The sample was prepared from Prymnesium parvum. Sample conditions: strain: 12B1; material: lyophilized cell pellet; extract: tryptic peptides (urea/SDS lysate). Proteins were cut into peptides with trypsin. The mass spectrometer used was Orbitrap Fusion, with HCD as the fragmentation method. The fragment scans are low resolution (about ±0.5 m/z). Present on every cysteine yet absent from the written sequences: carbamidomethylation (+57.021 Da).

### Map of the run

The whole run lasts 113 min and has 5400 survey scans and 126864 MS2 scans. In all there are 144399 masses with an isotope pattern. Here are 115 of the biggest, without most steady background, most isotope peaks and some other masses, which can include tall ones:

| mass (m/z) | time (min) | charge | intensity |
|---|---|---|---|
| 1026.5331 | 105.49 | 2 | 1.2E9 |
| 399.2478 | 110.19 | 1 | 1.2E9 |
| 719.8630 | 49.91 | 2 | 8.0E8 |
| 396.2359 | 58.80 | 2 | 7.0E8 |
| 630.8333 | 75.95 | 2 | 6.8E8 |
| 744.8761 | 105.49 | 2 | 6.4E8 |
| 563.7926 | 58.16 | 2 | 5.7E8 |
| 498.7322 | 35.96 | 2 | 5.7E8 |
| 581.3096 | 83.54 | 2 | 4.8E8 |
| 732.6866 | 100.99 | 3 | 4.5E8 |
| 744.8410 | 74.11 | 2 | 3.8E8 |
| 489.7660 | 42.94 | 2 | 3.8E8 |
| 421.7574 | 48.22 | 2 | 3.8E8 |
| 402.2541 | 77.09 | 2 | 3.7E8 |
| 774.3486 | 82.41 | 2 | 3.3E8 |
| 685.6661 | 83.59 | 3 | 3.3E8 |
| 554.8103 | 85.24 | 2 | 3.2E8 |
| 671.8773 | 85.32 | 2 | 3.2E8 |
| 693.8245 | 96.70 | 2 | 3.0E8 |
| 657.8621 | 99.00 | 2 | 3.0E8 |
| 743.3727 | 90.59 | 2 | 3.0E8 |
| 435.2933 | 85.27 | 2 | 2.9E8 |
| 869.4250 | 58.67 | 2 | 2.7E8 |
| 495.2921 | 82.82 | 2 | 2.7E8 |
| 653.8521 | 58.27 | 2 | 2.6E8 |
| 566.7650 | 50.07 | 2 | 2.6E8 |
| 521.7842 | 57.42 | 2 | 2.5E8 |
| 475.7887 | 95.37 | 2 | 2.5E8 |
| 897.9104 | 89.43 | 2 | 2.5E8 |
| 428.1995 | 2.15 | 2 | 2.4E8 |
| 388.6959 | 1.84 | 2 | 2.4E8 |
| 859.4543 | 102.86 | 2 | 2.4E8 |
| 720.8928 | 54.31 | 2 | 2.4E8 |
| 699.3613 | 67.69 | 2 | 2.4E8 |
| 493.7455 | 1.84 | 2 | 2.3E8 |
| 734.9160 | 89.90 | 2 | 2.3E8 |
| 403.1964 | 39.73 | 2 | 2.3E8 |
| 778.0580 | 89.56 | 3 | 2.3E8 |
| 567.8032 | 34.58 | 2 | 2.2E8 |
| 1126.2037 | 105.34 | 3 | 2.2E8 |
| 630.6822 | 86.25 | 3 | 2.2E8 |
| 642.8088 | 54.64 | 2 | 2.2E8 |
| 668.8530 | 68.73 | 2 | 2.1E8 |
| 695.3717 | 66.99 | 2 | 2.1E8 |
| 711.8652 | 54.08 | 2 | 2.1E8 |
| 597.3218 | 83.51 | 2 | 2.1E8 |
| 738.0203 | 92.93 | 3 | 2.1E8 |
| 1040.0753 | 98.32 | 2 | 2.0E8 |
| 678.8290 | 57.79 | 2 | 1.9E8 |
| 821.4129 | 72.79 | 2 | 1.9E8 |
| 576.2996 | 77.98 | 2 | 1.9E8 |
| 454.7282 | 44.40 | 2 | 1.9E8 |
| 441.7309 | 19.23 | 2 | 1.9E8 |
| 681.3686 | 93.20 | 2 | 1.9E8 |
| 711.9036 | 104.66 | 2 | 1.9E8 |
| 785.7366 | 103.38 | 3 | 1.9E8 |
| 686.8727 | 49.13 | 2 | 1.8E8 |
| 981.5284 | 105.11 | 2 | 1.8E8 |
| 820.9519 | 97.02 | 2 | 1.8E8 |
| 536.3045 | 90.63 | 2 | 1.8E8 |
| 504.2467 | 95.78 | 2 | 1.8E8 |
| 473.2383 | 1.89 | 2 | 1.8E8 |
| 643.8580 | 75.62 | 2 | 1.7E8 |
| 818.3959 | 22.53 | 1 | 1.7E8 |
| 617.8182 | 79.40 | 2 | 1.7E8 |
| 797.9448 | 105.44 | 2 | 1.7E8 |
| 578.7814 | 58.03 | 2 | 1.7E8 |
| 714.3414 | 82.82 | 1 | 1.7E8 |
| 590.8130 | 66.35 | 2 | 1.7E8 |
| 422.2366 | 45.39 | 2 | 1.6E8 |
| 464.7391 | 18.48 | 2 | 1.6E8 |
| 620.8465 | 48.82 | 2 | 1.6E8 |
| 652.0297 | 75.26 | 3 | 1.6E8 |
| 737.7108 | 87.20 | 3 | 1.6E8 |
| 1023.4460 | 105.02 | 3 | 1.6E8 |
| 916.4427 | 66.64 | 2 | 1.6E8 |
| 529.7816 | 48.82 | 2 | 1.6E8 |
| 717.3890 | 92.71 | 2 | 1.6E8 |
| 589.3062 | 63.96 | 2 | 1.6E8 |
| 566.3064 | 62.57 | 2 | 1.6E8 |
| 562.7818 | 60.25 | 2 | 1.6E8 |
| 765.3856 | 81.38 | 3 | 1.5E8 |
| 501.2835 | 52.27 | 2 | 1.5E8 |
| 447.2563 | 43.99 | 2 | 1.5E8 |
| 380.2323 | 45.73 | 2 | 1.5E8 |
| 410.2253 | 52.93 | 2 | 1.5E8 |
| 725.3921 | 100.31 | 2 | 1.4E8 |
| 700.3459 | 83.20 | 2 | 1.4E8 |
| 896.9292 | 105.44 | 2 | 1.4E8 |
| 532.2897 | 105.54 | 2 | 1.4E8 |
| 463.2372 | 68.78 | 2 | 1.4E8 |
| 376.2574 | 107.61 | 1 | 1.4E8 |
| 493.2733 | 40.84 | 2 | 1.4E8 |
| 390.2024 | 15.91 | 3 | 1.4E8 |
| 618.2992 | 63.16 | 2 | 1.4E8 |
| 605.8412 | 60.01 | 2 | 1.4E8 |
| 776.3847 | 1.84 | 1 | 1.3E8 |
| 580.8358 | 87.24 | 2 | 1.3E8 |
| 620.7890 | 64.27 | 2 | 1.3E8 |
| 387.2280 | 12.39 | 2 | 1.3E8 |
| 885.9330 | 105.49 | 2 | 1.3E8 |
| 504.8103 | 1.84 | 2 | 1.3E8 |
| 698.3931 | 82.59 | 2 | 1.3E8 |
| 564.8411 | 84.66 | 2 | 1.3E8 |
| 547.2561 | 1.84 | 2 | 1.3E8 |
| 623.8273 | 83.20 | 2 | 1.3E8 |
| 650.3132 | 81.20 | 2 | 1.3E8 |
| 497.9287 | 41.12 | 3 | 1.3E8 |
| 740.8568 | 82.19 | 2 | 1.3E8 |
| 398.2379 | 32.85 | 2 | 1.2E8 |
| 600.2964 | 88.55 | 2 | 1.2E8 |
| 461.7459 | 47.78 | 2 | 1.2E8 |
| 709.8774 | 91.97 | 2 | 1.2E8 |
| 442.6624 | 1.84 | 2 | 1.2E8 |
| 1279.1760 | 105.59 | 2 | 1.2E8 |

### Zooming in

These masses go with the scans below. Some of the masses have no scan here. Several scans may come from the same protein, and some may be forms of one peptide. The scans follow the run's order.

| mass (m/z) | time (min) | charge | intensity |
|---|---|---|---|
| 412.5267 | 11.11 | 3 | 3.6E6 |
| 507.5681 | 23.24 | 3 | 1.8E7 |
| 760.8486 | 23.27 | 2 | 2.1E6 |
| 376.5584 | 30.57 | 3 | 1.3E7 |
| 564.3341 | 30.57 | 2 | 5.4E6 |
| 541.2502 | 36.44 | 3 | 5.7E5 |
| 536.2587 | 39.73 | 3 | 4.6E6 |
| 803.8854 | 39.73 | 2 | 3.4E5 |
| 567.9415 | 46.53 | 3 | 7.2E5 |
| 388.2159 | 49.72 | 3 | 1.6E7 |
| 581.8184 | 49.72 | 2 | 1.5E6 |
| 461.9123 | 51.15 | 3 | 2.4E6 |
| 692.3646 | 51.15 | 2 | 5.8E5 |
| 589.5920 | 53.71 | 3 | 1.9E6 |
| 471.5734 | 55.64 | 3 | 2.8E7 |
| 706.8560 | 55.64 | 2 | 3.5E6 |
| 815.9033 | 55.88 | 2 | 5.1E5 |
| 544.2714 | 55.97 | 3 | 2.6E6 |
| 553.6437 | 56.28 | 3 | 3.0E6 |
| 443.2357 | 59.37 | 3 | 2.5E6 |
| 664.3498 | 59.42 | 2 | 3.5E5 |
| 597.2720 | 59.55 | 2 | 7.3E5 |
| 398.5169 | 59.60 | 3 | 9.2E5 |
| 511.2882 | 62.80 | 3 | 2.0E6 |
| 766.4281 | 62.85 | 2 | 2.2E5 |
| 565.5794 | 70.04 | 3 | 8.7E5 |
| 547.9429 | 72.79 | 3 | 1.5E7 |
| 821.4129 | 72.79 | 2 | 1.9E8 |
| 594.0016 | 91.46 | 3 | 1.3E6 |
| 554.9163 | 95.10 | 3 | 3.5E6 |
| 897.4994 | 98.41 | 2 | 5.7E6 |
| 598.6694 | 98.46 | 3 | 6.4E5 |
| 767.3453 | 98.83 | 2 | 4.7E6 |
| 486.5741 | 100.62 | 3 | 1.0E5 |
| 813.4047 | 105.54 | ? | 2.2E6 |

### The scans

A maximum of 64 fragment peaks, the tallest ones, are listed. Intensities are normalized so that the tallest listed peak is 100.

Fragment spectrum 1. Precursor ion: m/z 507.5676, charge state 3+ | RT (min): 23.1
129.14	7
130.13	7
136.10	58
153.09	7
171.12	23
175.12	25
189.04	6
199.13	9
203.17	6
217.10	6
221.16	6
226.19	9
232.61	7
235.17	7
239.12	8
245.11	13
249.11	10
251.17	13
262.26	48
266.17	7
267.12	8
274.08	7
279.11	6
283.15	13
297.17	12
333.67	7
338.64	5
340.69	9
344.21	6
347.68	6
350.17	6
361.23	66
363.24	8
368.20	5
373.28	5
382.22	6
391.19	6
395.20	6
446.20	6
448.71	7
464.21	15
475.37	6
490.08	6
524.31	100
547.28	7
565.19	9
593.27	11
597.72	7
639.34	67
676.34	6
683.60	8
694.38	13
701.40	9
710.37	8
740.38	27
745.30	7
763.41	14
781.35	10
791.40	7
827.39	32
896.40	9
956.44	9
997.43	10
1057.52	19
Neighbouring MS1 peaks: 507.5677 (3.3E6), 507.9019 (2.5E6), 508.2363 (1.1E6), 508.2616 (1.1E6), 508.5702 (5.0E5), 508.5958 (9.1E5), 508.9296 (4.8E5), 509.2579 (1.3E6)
Top hit: TPQHTESTDYVSR [99%]
From: Uncharacterized protein (AB1Y20_020110, A0AB34JU89)
Peak assignments: 175.12 y1, 262.26 y2, 361.23 y3, 524.31 y4, 639.34 y5, 740.38 y6, 827.39 y7, 956.44 y8, 1057.52 y9, 597.72 y10++, 710.37 y12++, 199.13 b2, 464.21 b4, 232.61 b4++, 565.19 b5, 283.15 b5++, 694.38 b6, 347.68 b6++, 781.35 b7, 391.19 b7++, 997.43 b9, 245.11 y2-NH3, 344.21 y3-NH3, 701.40 y12-H2O++, 446.20 b4-H2O, 547.28 b5-H2O, 676.34 b6-H2O, 338.64 b6-H2O++, 382.22 b7-H2O++, 171.12 a2, 136.10 imm(Y)

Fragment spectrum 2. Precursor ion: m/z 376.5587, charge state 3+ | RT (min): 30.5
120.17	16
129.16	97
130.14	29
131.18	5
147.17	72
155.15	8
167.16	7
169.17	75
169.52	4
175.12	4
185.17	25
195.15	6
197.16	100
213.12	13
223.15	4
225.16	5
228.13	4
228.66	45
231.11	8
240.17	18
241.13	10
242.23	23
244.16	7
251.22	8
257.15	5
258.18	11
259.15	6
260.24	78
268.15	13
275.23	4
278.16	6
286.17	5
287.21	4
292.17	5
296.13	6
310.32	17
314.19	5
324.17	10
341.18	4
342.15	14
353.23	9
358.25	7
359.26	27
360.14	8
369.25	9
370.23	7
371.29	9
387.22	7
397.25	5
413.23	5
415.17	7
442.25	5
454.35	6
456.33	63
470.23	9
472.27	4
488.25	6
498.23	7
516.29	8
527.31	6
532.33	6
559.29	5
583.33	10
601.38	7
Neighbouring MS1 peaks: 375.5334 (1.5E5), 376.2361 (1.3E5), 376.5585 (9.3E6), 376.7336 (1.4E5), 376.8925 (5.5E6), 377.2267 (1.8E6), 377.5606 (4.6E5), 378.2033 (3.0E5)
Top hit: LKEETAPVIK [99%]
From: Thioredoxin domain-containing protein (AB1Y20_015587, A0AB34JY72)
Peak assignments: 147.17 y1, 260.24 y2, 359.26 y3, 456.33 y4, 228.66 y4++, 527.31 y5, 242.23 b2, 371.29 b3, 601.38 b5, 129.16 y1-H2O, 225.16 b2-NH3, 353.23 b3-H2O, 583.33 b5-H2O, 360.14 y3 iso1

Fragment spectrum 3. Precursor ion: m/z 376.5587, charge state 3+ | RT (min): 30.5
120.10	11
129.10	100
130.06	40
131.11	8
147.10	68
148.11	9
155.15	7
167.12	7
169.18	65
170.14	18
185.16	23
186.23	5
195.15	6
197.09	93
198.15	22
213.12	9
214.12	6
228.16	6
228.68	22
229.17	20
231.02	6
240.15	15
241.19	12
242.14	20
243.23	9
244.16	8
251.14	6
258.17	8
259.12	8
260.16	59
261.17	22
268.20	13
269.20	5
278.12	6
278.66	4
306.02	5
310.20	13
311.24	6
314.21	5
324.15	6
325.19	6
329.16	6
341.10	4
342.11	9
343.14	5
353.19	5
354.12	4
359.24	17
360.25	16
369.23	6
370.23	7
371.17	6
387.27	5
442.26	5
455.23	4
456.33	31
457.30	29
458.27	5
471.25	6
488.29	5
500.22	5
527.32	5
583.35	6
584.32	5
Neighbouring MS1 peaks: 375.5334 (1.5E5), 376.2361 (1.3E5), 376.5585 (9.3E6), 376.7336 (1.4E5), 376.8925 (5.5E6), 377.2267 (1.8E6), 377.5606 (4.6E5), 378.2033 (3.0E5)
Same precursor as scan 2 and at about the same time. The peaks in common include scan 2's b2, y1, y2, y3, y4, y4++ and y5.
Top hit: LKEETAPVIK [99%]
From: Thioredoxin domain-containing protein (AB1Y20_015587, A0AB34JY72)
Peak assignments: 147.10 y1, 260.16 y2, 359.24 y3, 456.33 y4, 228.68 y4++, 527.32 y5, 242.14 b2, 500.22 b4, 129.10 y1-H2O, 353.19 b3-H2O

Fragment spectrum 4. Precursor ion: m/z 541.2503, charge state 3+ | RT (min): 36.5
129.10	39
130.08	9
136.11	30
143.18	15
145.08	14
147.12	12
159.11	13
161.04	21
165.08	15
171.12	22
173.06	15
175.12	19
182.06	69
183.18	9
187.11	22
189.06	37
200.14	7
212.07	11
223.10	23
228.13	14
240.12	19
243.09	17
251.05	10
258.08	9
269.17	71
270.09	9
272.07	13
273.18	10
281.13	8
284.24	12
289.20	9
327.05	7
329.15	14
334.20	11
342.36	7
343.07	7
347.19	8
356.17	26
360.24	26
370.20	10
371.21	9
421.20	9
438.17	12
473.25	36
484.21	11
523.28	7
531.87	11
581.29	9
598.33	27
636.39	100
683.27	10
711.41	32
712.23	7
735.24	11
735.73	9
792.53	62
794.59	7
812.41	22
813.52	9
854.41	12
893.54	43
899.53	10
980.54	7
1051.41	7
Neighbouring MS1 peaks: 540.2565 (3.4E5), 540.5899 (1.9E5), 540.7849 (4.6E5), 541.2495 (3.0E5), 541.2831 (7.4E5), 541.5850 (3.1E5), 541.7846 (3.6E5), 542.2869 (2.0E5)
Top hit: DGIATLDEEQEHHK [55%]; alternatively other [45%]
From: CobW C-terminal domain-containing protein (AB1Y20_007273, A0AB34IUB9), if the peptide is right
Peak assignments: 147.12 y1, 284.24 y2, 421.20 y3, 1051.41 y8, 484.21 y12+++, 173.06 b2, 129.10 y1-H2O, 145.08 a2, 258.08 a3, 329.15 a4

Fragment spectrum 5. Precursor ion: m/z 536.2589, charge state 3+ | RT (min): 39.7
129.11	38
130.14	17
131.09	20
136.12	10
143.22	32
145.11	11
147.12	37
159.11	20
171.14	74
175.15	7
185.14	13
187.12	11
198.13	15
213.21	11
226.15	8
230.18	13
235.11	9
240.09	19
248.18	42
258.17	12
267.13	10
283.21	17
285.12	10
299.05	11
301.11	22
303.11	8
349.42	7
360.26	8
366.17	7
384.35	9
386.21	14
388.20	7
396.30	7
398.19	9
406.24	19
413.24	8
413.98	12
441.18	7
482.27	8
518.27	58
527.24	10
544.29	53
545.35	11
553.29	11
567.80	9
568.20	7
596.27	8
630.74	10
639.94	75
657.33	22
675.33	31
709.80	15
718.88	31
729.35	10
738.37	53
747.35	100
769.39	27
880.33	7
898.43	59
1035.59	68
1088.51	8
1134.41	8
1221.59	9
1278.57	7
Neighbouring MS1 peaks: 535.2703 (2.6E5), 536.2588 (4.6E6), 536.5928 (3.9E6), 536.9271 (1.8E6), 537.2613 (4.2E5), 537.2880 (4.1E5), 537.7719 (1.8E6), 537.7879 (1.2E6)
Top hit: LGSAGSVHEESFGTTK [99%]
From: T-complex protein 1 subunit epsilon (AB1Y20_000202, A0AB34K7T6)
Peak assignments: 147.12 y1, 248.18 y2, 349.42 y3, 175.15 y3++, 406.24 y4, 553.29 y5, 769.39 y7, 898.43 y8, 1035.59 y9, 518.27 y9++, 567.80 y10++, 1221.59 y11, 1278.57 y12, 639.94 y12++, 675.33 y13++, 718.88 y14++, 747.35 y15++, 171.14 b2, 258.17 b3, 386.21 b5, 129.11 y1-H2O, 388.20 y4-H2O, 880.33 y8-H2O, 709.80 y14-H2O++, 738.37 y15-H2O++, 240.09 b3-H2O, 143.22 a2, 544.29 a7, 230.18 a3 or y2-H2O

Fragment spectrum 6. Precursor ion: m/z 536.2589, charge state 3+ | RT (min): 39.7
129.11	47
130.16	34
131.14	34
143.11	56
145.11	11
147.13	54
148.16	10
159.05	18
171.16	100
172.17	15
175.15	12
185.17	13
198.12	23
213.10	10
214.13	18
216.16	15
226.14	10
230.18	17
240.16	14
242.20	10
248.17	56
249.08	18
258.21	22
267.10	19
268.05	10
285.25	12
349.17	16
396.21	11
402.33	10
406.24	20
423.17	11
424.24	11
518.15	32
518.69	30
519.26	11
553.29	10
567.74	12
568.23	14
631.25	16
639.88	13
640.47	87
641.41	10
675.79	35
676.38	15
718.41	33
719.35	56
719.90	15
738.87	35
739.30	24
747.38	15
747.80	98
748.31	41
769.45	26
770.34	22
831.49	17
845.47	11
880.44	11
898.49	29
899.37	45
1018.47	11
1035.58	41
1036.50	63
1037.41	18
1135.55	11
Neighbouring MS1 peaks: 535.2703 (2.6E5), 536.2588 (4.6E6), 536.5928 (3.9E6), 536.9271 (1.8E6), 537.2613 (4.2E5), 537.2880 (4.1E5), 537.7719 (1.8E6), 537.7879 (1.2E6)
The same precursor as scan 5 and at about the same time. Shared peaks include scan 5's y7, y8, y9, y9++, y10++, y12++, y13++ and y15++.
Top hit: LGSAGSVHEESFGTTK [99%]
From: T-complex protein 1 subunit epsilon (AB1Y20_000202, A0AB34K7T6)
Peak assignments: 147.13 y1, 248.17 y2, 349.17 y3, 175.15 y3++, 406.24 y4, 553.29 y5, 640.47 y6, 769.45 y7, 898.49 y8, 1035.58 y9, 518.15 y9++, 567.74 y10++, 639.88 y12++, 675.79 y13++, 747.80 y15++, 171.16 b2, 258.21 b3, 129.11 y1-H2O, 880.44 y8-H2O, 1018.47 y9-NH3, 240.16 b3-H2O, 1036.50 b11-H2O, 143.11 a2, 230.18 a3 or y2-H2O, 641.41 y6 iso1, 1037.41 b11-H2O iso1

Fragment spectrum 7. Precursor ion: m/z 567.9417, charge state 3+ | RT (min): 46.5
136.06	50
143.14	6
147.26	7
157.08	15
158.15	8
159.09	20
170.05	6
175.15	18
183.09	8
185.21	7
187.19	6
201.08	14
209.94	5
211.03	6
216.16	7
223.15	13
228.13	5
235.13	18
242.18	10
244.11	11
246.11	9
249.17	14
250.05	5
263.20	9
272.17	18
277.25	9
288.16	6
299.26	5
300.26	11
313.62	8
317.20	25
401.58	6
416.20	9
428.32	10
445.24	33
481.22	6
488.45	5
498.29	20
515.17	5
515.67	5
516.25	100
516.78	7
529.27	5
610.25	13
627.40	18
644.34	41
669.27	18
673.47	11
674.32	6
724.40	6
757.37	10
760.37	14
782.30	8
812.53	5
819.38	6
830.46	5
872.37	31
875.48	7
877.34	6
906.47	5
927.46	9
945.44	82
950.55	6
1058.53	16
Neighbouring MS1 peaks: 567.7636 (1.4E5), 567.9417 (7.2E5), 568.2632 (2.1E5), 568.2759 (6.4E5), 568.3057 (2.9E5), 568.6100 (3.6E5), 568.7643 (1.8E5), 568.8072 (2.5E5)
Top hit: YLTHEDADLQAQAAR [99%]
From: Vacuolar protein 8 (AB1Y20_008379, A0AB34ISZ0)
Peak assignments: 175.15 y1, 246.11 y2, 317.20 y3, 159.09 y3++, 445.24 y4, 223.15 y4++, 516.25 y5, 757.37 y7, 872.37 y8, 277.25 b2, 515.17 b4, 830.46 b7, 945.44 b8, 157.08 y1-H2O, 228.13 y2-H2O, 299.26 y3-H2O, 300.26 y3-NH3, 498.29 y5-H2O, 249.17 a2, 644.34 y6 or b5, 1058.53 y10 or b9, 136.06 imm(Y)

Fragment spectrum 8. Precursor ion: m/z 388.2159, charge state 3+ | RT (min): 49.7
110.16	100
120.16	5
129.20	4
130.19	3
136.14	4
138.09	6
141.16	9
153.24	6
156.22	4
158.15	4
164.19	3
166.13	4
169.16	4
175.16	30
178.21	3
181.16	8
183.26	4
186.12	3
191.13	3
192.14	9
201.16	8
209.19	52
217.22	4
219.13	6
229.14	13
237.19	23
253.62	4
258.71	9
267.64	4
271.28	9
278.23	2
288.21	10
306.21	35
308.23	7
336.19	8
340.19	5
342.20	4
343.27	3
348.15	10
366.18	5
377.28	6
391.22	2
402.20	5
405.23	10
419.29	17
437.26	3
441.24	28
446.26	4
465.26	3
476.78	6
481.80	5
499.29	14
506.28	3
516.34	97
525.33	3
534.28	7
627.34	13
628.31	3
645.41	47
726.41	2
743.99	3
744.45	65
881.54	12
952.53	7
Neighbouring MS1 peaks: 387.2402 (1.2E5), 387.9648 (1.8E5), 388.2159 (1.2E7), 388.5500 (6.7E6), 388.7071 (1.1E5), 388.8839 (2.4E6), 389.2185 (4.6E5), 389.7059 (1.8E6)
Top hit: LPAHVEPMIR [99%]
From: Citrate synthase (AB1Y20_017497, A0AB34JKF2)
Peak assignments: 175.16 y1, 288.21 y2, 516.34 y4, 258.71 y4++, 645.41 y5, 881.54 y7, 441.24 y7++, 952.53 y8, 476.78 y8++, 525.33 y9++, 158.15 y1-NH3, 271.28 y2-NH3, 499.29 y4-NH3, 627.34 y5-H2O, 183.26 a2, 201.16 b4-H2O++ or y3-H2O++, 419.29 y3 or b4, 744.45 y6 or b7, 110.16 imm(H)

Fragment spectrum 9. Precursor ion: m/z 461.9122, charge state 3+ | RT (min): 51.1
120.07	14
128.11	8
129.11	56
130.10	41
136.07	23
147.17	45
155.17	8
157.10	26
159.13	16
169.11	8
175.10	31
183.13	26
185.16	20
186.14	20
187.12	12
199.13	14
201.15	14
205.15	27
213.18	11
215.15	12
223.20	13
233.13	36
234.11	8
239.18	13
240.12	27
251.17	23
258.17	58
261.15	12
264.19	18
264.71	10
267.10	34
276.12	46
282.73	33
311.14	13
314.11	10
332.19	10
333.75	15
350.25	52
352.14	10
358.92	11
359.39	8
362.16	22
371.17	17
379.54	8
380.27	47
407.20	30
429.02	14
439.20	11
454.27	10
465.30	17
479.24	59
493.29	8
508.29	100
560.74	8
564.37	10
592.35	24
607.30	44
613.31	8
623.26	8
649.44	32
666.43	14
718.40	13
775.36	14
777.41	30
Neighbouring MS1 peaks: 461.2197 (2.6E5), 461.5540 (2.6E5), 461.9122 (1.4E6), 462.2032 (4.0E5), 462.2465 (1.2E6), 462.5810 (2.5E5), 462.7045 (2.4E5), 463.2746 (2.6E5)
Top hit: VLHEIGQVTMEK [99%]
From: Protochlorophyllide reductase (AB1Y20_007409, A0AB34IXR2)
Peak assignments: 147.17 y1, 276.12 y2, 407.20 y3, 508.29 y4, 607.30 y5, 213.18 b2, 350.25 b3, 479.24 b4, 240.12 b4++, 592.35 b5, 649.44 b6, 777.41 b7, 129.11 y1-H2O, 718.40 y6-NH3, 359.39 y6-H2O++, 332.19 b3-H2O, 380.27 b7-H2O++, 185.16 a2, 564.37 a5

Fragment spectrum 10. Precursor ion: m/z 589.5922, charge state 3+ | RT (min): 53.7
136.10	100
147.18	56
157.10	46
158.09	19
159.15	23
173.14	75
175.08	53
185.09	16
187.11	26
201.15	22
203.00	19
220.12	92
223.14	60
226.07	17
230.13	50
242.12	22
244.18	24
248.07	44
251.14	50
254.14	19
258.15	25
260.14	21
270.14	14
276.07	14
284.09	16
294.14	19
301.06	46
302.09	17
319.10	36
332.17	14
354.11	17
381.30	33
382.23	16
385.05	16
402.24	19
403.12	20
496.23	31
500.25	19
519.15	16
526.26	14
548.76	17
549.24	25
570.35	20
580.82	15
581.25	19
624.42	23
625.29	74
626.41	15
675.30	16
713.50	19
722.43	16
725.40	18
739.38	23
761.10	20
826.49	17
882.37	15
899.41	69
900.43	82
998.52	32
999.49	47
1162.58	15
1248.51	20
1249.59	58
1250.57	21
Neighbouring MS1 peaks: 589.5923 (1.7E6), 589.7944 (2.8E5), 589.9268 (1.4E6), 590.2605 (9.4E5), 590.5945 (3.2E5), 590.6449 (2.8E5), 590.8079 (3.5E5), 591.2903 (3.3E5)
Top hit: CSATVSYVCDKDSFK [99%]
From: Uncharacterized protein (AB1Y20_002485, A0AB34JAR8)
Peak assignments: 147.18 y1, 294.14 y2, 381.30 y3, 496.23 y4, 624.42 y5, 739.38 y6, 899.41 y7, 998.52 y8, 581.25 y9++, 1248.51 y10, 248.07 b2, 319.10 b3, 519.15 b5, 385.05 b7++, 882.37 y7-NH3, 301.06 b3-H2O, 402.24 b4-H2O, 220.12 a2, 136.10 imm(Y)

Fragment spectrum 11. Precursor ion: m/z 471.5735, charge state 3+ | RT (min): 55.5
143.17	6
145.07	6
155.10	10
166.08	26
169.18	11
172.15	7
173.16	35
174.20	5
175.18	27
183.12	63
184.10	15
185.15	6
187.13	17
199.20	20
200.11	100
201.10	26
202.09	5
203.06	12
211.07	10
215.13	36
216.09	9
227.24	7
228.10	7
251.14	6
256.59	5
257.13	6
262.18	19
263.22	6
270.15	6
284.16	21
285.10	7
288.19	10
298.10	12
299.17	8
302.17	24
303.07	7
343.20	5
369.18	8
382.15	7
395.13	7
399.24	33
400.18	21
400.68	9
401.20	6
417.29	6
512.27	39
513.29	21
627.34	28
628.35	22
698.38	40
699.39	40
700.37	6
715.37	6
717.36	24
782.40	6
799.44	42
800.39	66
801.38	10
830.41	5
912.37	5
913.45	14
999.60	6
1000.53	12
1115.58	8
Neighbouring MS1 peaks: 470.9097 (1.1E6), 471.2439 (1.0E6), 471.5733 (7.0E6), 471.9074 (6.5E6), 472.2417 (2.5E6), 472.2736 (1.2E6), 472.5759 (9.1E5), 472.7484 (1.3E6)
Top hit: AQVDSLTADLHSR [99%]
From: Citrate synthase (AB1Y20_017497, A0AB34JKF2)
Peak assignments: 175.18 y1, 262.18 y2, 399.24 y3, 512.27 y4, 256.59 y4++, 627.34 y5, 698.38 y6, 799.44 y7, 400.68 y7++, 912.37 y8, 999.60 y9, 200.11 b2, 715.37 b7, 382.15 y3-NH3, 782.40 y7-NH3, 183.12 b2-NH3, 172.15 a2

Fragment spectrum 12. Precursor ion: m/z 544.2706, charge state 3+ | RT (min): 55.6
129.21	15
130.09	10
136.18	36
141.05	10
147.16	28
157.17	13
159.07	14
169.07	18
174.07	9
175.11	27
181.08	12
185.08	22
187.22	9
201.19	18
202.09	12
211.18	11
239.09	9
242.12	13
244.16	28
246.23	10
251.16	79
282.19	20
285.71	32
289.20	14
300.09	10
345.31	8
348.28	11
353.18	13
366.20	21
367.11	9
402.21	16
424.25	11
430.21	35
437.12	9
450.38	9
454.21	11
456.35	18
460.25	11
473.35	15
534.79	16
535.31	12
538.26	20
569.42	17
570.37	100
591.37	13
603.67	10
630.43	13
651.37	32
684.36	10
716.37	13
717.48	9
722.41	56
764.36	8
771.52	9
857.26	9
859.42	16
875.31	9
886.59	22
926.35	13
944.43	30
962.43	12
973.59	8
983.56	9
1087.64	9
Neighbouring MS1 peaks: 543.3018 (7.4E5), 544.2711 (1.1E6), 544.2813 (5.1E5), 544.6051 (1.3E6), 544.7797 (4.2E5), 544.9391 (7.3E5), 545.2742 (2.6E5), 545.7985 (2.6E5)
Top hit: DYGAHTETSVPALAAK [99%]
From: NAD(P) transhydrogenase, mitochondrial (AB1Y20_001722, A0AB34K939)
Peak assignments: 147.16 y1, 289.20 y3, 402.21 y4, 473.35 y5, 570.37 y6, 285.71 y6++, 1087.64 y11, 875.31 b8, 962.43 b9, 201.19 y2-NH3, 651.37 y7-H2O, 944.43 b9-H2O, 251.16 a2, 136.18 imm(Y)

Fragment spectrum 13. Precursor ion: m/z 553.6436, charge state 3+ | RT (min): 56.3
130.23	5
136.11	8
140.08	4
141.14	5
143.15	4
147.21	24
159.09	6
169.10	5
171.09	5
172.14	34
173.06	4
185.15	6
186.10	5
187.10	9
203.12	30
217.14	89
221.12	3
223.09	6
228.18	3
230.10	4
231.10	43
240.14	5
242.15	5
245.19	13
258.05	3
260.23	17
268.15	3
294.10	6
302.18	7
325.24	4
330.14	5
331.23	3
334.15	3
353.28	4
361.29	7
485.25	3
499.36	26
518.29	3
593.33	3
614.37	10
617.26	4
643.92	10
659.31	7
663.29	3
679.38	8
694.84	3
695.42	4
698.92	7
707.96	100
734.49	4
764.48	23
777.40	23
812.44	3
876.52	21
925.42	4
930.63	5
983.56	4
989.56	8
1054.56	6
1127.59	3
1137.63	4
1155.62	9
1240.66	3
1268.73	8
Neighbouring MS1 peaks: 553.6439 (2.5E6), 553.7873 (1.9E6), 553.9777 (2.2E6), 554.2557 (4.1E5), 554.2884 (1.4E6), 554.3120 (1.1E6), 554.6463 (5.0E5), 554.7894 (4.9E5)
Top hit: MLGATVRPVASGSATLK [99%]
From: Tryptophan synthase (AB1Y20_005804, A0AB34J0V0)
Peak assignments: 147.21 y1, 260.23 y2, 361.29 y3, 734.49 y8, 930.63 y10, 593.33 y12++, 643.92 y13++, 679.38 y14++, 707.96 y15++, 764.48 y16++, 245.19 b2, 302.18 b3, 187.10 b4++, 925.42 b9, 614.37 b13++, 1268.73 y13-H2O, 217.14 a2

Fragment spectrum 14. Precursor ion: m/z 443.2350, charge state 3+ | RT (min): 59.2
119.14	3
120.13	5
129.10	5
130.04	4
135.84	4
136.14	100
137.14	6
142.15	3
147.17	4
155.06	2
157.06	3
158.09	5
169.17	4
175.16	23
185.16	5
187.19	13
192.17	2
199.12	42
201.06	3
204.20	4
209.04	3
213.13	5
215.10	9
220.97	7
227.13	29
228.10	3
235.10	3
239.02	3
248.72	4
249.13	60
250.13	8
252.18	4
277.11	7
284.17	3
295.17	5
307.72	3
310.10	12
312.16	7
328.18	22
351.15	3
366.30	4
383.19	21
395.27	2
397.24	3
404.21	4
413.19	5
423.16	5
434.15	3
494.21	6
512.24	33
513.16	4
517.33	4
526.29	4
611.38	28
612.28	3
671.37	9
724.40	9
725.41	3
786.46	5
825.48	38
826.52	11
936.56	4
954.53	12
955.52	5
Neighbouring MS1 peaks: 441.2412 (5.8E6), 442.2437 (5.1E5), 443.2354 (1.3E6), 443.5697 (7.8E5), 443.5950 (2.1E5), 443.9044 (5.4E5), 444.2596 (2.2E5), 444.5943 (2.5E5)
Top hit: YIPETLVEAHR [99%]
From: Tryptophan synthase (AB1Y20_005804, A0AB34J0V0)
Peak assignments: 175.16 y1, 312.16 y2, 383.19 y3, 512.24 y4, 611.38 y5, 724.40 y6, 825.48 y7, 413.19 y7++, 954.53 y8, 526.29 y9++, 277.11 b2, 158.09 y1-NH3, 295.17 y2-NH3, 494.21 y4-H2O, 249.13 a2, 136.14 imm(Y), 513.16 y4 iso1, 612.28 y5 iso1, 725.41 y6 iso1, 826.52 y7 iso1, 955.52 y8 iso1

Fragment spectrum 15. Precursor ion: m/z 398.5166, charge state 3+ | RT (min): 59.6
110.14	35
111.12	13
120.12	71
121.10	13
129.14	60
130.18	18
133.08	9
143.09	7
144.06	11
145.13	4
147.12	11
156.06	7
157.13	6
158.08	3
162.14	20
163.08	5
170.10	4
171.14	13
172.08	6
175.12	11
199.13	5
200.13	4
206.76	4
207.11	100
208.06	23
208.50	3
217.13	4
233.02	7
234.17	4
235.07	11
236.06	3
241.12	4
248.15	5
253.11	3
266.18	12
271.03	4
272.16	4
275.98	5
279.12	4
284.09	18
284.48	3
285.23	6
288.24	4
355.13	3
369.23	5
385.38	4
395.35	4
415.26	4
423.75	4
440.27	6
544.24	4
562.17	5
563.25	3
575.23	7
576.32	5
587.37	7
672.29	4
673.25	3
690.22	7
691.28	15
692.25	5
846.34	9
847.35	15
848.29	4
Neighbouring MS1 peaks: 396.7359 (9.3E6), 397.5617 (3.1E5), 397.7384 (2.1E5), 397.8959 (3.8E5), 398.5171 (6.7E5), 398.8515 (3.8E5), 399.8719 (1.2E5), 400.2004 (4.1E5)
Top hit: SFLGVDCMHK [99%]
From: T-complex protein 1 subunit epsilon (AB1Y20_000202, A0AB34K7T6)
Peak assignments: 147.12 y1, 284.09 y2, 575.23 y4, 690.22 y5, 846.34 y7, 423.75 y7++, 235.07 b2, 129.14 y1-H2O, 266.18 y2-H2O, 207.11 a2, 110.14 imm(H), 120.12 imm(F)

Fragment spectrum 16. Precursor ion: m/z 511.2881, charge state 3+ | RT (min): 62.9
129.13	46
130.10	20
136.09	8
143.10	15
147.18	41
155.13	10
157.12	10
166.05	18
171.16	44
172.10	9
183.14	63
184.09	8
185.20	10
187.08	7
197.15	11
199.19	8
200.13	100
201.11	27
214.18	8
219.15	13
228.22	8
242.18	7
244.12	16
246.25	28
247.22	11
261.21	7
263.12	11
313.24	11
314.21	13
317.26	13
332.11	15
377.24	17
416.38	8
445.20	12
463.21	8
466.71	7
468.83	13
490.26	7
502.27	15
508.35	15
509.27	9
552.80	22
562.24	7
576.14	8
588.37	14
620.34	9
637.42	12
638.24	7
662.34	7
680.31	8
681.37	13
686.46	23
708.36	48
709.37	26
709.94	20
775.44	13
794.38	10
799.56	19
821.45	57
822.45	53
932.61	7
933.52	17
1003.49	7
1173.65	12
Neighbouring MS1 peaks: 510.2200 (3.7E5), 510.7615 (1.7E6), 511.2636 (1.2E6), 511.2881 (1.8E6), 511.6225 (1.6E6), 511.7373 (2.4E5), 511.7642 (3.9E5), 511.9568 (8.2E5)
Top hit: LGADAPAHLAGAAVAVK [99%]
From: pyridoxal 5'-phosphate synthase (glutamine hydrolyzing) (AB1Y20_006409, A0AB34J3V0)
Peak assignments: 147.18 y1, 246.25 y2, 317.26 y3, 416.38 y4, 686.46 y8, 799.56 y9, 468.83 y10++, 313.24 y10+++, 552.80 y12++, 588.37 y13++, 681.37 y15++, 709.94 y16++, 171.16 b2, 242.18 b3, 129.13 y1-H2O, 228.22 y2-H2O, 143.10 a2, 214.18 a3

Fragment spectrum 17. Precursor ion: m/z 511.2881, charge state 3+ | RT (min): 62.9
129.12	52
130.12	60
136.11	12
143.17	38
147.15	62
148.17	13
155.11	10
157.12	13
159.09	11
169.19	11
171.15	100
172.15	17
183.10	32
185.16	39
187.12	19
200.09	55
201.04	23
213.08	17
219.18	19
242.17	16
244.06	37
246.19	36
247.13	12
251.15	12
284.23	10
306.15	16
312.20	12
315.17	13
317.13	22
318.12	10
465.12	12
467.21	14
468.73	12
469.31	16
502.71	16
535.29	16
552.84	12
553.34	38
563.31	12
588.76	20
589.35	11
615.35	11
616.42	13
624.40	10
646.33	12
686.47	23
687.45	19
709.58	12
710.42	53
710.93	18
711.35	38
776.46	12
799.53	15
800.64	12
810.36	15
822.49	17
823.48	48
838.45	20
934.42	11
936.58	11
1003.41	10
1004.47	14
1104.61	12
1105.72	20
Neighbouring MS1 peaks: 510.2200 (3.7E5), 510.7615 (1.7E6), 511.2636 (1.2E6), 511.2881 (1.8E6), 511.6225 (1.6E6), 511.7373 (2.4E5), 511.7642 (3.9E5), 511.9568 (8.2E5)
The same precursor as scan 16 and at about the same time. The peaks in common include that scan's b3, y1, y2, y3, y8, y9, y10++ and y12++.
Top hit: LGADAPAHLAGAAVAVK [99%]
From: pyridoxal 5'-phosphate synthase (glutamine hydrolyzing) (AB1Y20_006409, A0AB34J3V0)
Peak assignments: 147.15 y1, 246.19 y2, 317.13 y3, 615.35 y7, 686.47 y8, 799.53 y9, 936.58 y10, 468.73 y10++, 1104.61 y12, 552.84 y12++, 171.15 b2, 242.17 b3, 129.12 y1-H2O, 130.12 y1-NH3, 143.17 a2

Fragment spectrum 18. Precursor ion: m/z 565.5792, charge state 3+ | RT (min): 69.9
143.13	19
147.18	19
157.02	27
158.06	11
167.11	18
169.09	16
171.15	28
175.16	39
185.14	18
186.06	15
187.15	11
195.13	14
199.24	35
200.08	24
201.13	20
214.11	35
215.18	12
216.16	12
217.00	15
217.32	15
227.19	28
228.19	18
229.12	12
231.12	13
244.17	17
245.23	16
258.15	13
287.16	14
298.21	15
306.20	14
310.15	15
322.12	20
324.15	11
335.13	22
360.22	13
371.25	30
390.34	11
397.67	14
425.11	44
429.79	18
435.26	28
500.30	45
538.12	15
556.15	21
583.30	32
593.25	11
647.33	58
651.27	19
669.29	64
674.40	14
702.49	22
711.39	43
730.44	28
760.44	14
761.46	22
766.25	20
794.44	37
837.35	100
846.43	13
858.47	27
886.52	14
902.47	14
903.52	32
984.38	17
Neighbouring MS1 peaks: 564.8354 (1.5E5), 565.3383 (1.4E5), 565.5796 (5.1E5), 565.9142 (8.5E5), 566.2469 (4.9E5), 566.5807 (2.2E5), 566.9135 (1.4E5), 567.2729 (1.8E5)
Top hit: MLGHDDPAFM[Oxidation]ELM[Oxidation]R [99%]
From: Citrate synthase (AB1Y20_017497, A0AB34JKF2)
Peak assignments: 175.16 y1, 322.12 y2, 435.26 y3, 711.39 y5, 858.47 y6, 429.79 y6++, 669.29 b6, 335.13 b6++, 766.25 b7, 837.35 b8, 984.38 b9, 651.27 b6-H2O

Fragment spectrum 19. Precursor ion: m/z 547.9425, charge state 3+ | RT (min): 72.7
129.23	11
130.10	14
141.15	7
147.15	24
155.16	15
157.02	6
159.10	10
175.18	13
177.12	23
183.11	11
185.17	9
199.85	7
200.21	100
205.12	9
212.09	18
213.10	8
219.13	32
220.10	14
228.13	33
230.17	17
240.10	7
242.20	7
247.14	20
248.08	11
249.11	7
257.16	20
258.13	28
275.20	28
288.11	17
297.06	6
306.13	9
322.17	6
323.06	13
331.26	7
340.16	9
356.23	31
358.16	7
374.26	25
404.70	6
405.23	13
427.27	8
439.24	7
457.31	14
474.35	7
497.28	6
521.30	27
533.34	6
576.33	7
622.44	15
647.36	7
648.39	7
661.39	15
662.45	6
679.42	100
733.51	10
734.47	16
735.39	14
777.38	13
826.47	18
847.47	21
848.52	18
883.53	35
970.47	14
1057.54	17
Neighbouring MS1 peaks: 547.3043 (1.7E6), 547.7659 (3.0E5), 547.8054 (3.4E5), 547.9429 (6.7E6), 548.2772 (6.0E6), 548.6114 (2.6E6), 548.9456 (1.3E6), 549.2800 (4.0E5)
Top hit: NIQTQSSGFGTFVQK [99%]
From: Uncharacterized protein (AB1Y20_022173, A0AB34JIK0)
Peak assignments: 147.15 y1, 275.20 y2, 374.26 y3, 521.30 y4, 622.44 y5, 679.42 y6, 826.47 y7, 883.53 y8, 970.47 y9, 1057.54 y10, 228.13 b2, 356.23 b3, 457.31 b4, 130.10 y1-NH3, 257.16 y2-H2O, 258.13 y2-NH3, 661.39 y6-H2O, 439.24 b4-H2O, 200.21 a2

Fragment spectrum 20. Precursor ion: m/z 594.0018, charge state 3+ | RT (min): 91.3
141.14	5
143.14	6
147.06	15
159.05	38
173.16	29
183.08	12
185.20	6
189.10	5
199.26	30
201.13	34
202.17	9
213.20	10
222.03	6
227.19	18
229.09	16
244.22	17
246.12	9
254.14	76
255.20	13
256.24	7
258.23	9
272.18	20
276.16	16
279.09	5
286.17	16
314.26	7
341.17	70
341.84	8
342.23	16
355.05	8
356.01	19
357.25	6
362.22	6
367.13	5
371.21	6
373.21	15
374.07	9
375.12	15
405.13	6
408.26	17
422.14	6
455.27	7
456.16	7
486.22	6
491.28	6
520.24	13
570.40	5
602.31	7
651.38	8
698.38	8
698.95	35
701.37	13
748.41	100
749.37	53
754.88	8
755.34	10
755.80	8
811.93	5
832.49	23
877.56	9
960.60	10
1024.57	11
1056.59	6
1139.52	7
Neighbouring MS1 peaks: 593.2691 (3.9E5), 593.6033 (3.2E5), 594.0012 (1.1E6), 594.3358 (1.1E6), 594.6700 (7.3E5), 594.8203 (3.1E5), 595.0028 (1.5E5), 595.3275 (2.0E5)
Top hit: ASLLSAVDFKPPVNPPK [99%]
From: Calnexin (AB1Y20_007633, A0AB34IVY3)
Peak assignments: 147.06 y1, 244.22 y2, 341.17 y3, 455.27 y4, 651.38 y6, 748.41 y7, 698.38 y13++, 755.34 y14++, 811.93 y15++, 159.05 b2, 272.18 b3, 227.19 y2-NH3, 141.14 b2-H2O, 254.14 b3-H2O, 367.13 b4-H2O, 749.37 y7 iso1

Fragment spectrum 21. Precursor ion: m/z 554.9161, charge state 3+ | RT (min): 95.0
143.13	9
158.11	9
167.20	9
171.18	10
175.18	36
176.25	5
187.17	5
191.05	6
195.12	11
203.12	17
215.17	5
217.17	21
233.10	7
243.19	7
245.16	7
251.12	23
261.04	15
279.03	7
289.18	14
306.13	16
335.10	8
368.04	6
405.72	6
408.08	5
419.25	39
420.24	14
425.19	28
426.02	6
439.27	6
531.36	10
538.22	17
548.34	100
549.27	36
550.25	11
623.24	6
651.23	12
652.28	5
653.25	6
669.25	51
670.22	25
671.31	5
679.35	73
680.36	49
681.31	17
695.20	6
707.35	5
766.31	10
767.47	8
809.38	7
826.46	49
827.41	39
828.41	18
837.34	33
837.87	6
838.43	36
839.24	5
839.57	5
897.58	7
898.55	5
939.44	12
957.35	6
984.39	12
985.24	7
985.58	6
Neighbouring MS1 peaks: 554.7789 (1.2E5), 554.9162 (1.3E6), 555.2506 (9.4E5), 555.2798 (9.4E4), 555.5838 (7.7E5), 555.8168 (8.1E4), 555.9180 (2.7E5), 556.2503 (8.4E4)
Relative to scan 18, the neutral mass is about 31.99 Da lighter. Recurring here: scan 18's b6, b6++, b7, b8, b9 and y1. Shifted by that mass: scan 18's y5 to 679.35, y6 to 826.46.
Top hit: MLGHDDPAFMELMR [99%]
From: Citrate synthase (AB1Y20_017497, A0AB34JKF2)
Peak assignments: 175.18 y1, 306.13 y2, 419.25 y3, 548.34 y4, 679.35 y5, 826.46 y6, 897.58 y7, 245.16 b2, 439.27 b4, 669.25 b6, 335.10 b6++, 766.31 b7, 837.34 b8, 984.39 b9, 158.11 y1-NH3, 289.18 y2-NH3, 531.36 y4-NH3, 651.23 b6-H2O, 217.17 a2, 420.24 y3 iso1, 549.27 y4 iso1, 652.28 b6-H2O iso1, 670.22 b6 iso1, 898.55 y7 iso1, 985.24 b9 iso1

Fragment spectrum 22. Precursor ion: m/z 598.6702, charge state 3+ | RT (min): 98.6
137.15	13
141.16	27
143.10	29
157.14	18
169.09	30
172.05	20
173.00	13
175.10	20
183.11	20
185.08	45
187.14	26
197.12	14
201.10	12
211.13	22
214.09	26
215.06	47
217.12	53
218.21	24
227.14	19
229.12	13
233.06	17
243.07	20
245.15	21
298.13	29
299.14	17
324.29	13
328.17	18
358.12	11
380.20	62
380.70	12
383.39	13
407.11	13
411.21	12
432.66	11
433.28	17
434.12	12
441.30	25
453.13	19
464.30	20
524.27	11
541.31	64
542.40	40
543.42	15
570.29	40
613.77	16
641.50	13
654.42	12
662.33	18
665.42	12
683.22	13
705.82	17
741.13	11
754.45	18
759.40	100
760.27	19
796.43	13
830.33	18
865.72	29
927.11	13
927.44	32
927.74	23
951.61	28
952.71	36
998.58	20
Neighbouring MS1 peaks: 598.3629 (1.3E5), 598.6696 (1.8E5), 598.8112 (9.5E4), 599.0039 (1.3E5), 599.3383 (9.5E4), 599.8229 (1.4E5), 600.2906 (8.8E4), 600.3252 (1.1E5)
Top hit: EILDVILAPAPSGGSGVAK [99%]
From: NAD(P) transhydrogenase, mitochondrial (AB1Y20_001722, A0AB34K939)
Peak assignments: 662.33 y8, 759.40 y9, 380.20 y9++, 927.44 y11, 464.30 y11++, 998.58 y12, 243.07 b2, 570.29 b5, 796.43 b7, 201.10 y2-NH3, 665.42 b6-H2O, 215.06 a2, 760.27 y9 iso1

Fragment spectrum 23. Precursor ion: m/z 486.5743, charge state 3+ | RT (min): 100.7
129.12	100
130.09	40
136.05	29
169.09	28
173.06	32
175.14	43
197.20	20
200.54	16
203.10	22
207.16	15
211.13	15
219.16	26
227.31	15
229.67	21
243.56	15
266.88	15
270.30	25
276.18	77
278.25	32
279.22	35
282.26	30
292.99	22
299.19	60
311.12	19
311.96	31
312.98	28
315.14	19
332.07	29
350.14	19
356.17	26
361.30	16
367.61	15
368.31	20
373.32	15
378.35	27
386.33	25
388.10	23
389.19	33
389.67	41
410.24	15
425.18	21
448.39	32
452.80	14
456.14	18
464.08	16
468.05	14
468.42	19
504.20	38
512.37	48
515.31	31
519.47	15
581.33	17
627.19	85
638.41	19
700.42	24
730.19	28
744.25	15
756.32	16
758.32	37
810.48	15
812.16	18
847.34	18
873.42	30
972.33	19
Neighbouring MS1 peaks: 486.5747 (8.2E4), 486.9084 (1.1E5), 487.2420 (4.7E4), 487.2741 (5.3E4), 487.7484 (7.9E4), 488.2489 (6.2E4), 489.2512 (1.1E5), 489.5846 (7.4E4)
Top hit: FKIPVDMDSFMK [99%]
From: Calmodulin (AB1Y20_003861, A0AB34J7S2)
Peak assignments: 278.25 y2, 425.18 y3, 512.37 y4, 627.19 y5, 758.32 y6, 873.42 y7, 972.33 y8, 276.18 b2, 389.19 b3, 700.42 b6, 129.12 y1-H2O, 468.42 b4-H2O, 361.30 a3

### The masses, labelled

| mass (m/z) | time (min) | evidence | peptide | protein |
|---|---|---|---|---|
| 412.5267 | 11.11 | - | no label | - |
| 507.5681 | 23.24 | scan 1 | TPQHTESTDYVSR | Uncharacterized protein (A0AB34JU89) |
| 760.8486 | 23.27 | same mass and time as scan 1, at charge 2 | TPQHTESTDYVSR | Uncharacterized protein (A0AB34JU89) |
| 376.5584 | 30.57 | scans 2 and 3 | LKEETAPVIK | Thioredoxin domain-containing protein (A0AB34JY72) |
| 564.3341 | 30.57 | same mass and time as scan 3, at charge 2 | LKEETAPVIK | Thioredoxin domain-containing protein (A0AB34JY72) |
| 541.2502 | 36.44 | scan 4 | DGIATLDEEQEHHK (uncertain) | CobW C-terminal domain-containing protein (A0AB34IUB9), if the peptide is right |
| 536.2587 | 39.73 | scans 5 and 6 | LGSAGSVHEESFGTTK | T-complex protein 1 subunit epsilon (A0AB34K7T6) |
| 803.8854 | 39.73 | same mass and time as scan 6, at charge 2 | LGSAGSVHEESFGTTK | T-complex protein 1 subunit epsilon (A0AB34K7T6) |
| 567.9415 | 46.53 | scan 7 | YLTHEDADLQAQAAR | Vacuolar protein 8 (A0AB34ISZ0) |
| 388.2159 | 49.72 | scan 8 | LPAHVEPMIR | Citrate synthase (A0AB34JKF2) |
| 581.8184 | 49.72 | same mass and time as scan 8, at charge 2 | LPAHVEPMIR | Citrate synthase (A0AB34JKF2) |
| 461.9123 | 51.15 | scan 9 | VLHEIGQVTMEK | Protochlorophyllide reductase (A0AB34IXR2) |
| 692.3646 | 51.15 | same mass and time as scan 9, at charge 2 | VLHEIGQVTMEK | Protochlorophyllide reductase (A0AB34IXR2) |
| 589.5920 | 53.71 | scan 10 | CSATVSYVCDKDSFK | Uncharacterized protein (A0AB34JAR8) |
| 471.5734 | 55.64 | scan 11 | AQVDSLTADLHSR | Citrate synthase (A0AB34JKF2) |
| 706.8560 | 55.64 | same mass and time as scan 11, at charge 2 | AQVDSLTADLHSR | Citrate synthase (A0AB34JKF2) |
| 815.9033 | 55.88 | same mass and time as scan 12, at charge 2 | DYGAHTETSVPALAAK | NAD(P) transhydrogenase, mitochondrial (A0AB34K939) |
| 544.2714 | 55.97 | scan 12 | DYGAHTETSVPALAAK | NAD(P) transhydrogenase, mitochondrial (A0AB34K939) |
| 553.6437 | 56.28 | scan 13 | MLGATVRPVASGSATLK | Tryptophan synthase (A0AB34J0V0) |
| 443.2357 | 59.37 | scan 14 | YIPETLVEAHR | Tryptophan synthase (A0AB34J0V0) |
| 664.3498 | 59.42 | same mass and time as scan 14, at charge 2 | YIPETLVEAHR | Tryptophan synthase (A0AB34J0V0) |
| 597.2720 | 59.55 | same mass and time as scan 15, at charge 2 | SFLGVDCMHK | T-complex protein 1 subunit epsilon (A0AB34K7T6) |
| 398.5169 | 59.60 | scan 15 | SFLGVDCMHK | T-complex protein 1 subunit epsilon (A0AB34K7T6) |
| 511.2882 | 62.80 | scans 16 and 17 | LGADAPAHLAGAAVAVK | pyridoxal 5'-phosphate synthase (glutamine hydrolyzing) (A0AB34J3V0) |
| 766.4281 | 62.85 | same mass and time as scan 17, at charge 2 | LGADAPAHLAGAAVAVK | pyridoxal 5'-phosphate synthase (glutamine hydrolyzing) (A0AB34J3V0) |
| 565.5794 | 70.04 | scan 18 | MLGHDDPAFM[Oxidation]ELM[Oxidation]R | Citrate synthase (A0AB34JKF2) |
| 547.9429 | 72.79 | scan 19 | NIQTQSSGFGTFVQK | Uncharacterized protein (A0AB34JIK0) |
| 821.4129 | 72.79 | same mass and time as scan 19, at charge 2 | NIQTQSSGFGTFVQK | Uncharacterized protein (A0AB34JIK0) |
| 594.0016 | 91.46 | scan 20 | ASLLSAVDFKPPVNPPK | Calnexin (A0AB34IVY3) |
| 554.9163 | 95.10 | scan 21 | MLGHDDPAFMELMR | Citrate synthase (A0AB34JKF2) |
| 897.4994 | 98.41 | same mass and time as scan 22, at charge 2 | EILDVILAPAPSGGSGVAK | NAD(P) transhydrogenase, mitochondrial (A0AB34K939) |
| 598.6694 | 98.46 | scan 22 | EILDVILAPAPSGGSGVAK | NAD(P) transhydrogenase, mitochondrial (A0AB34K939) |
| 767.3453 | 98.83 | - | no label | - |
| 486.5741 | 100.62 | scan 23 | FKIPVDMDSFMK | Calmodulin (A0AB34J7S2) |
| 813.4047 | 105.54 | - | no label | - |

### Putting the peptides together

- Scans 5, 6 and 15: 2 peptides of T-complex protein 1 subunit epsilon (AB1Y20_000202, A0AB34K7T6). These scans cover residues 347-362 and 481-490 of its 534 residues.
- Scans 8, 11, 18 and 21: 3 peptides of Citrate synthase (AB1Y20_017497, A0AB34JKF2). These scans cover residues 135-147, 150-159 and 245-258 of its 474 residues.
- Scans 12 and 22: 2 peptides of NAD(P) transhydrogenase, mitochondrial (AB1Y20_001722, A0AB34K939). These scans cover residues 894-928 of its 1094 residues.
- Scans 13 and 14: 2 peptides of Tryptophan synthase (AB1Y20_005804, A0AB34J0V0). These scans cover residues 314-324 and 450-466 of its 701 residues.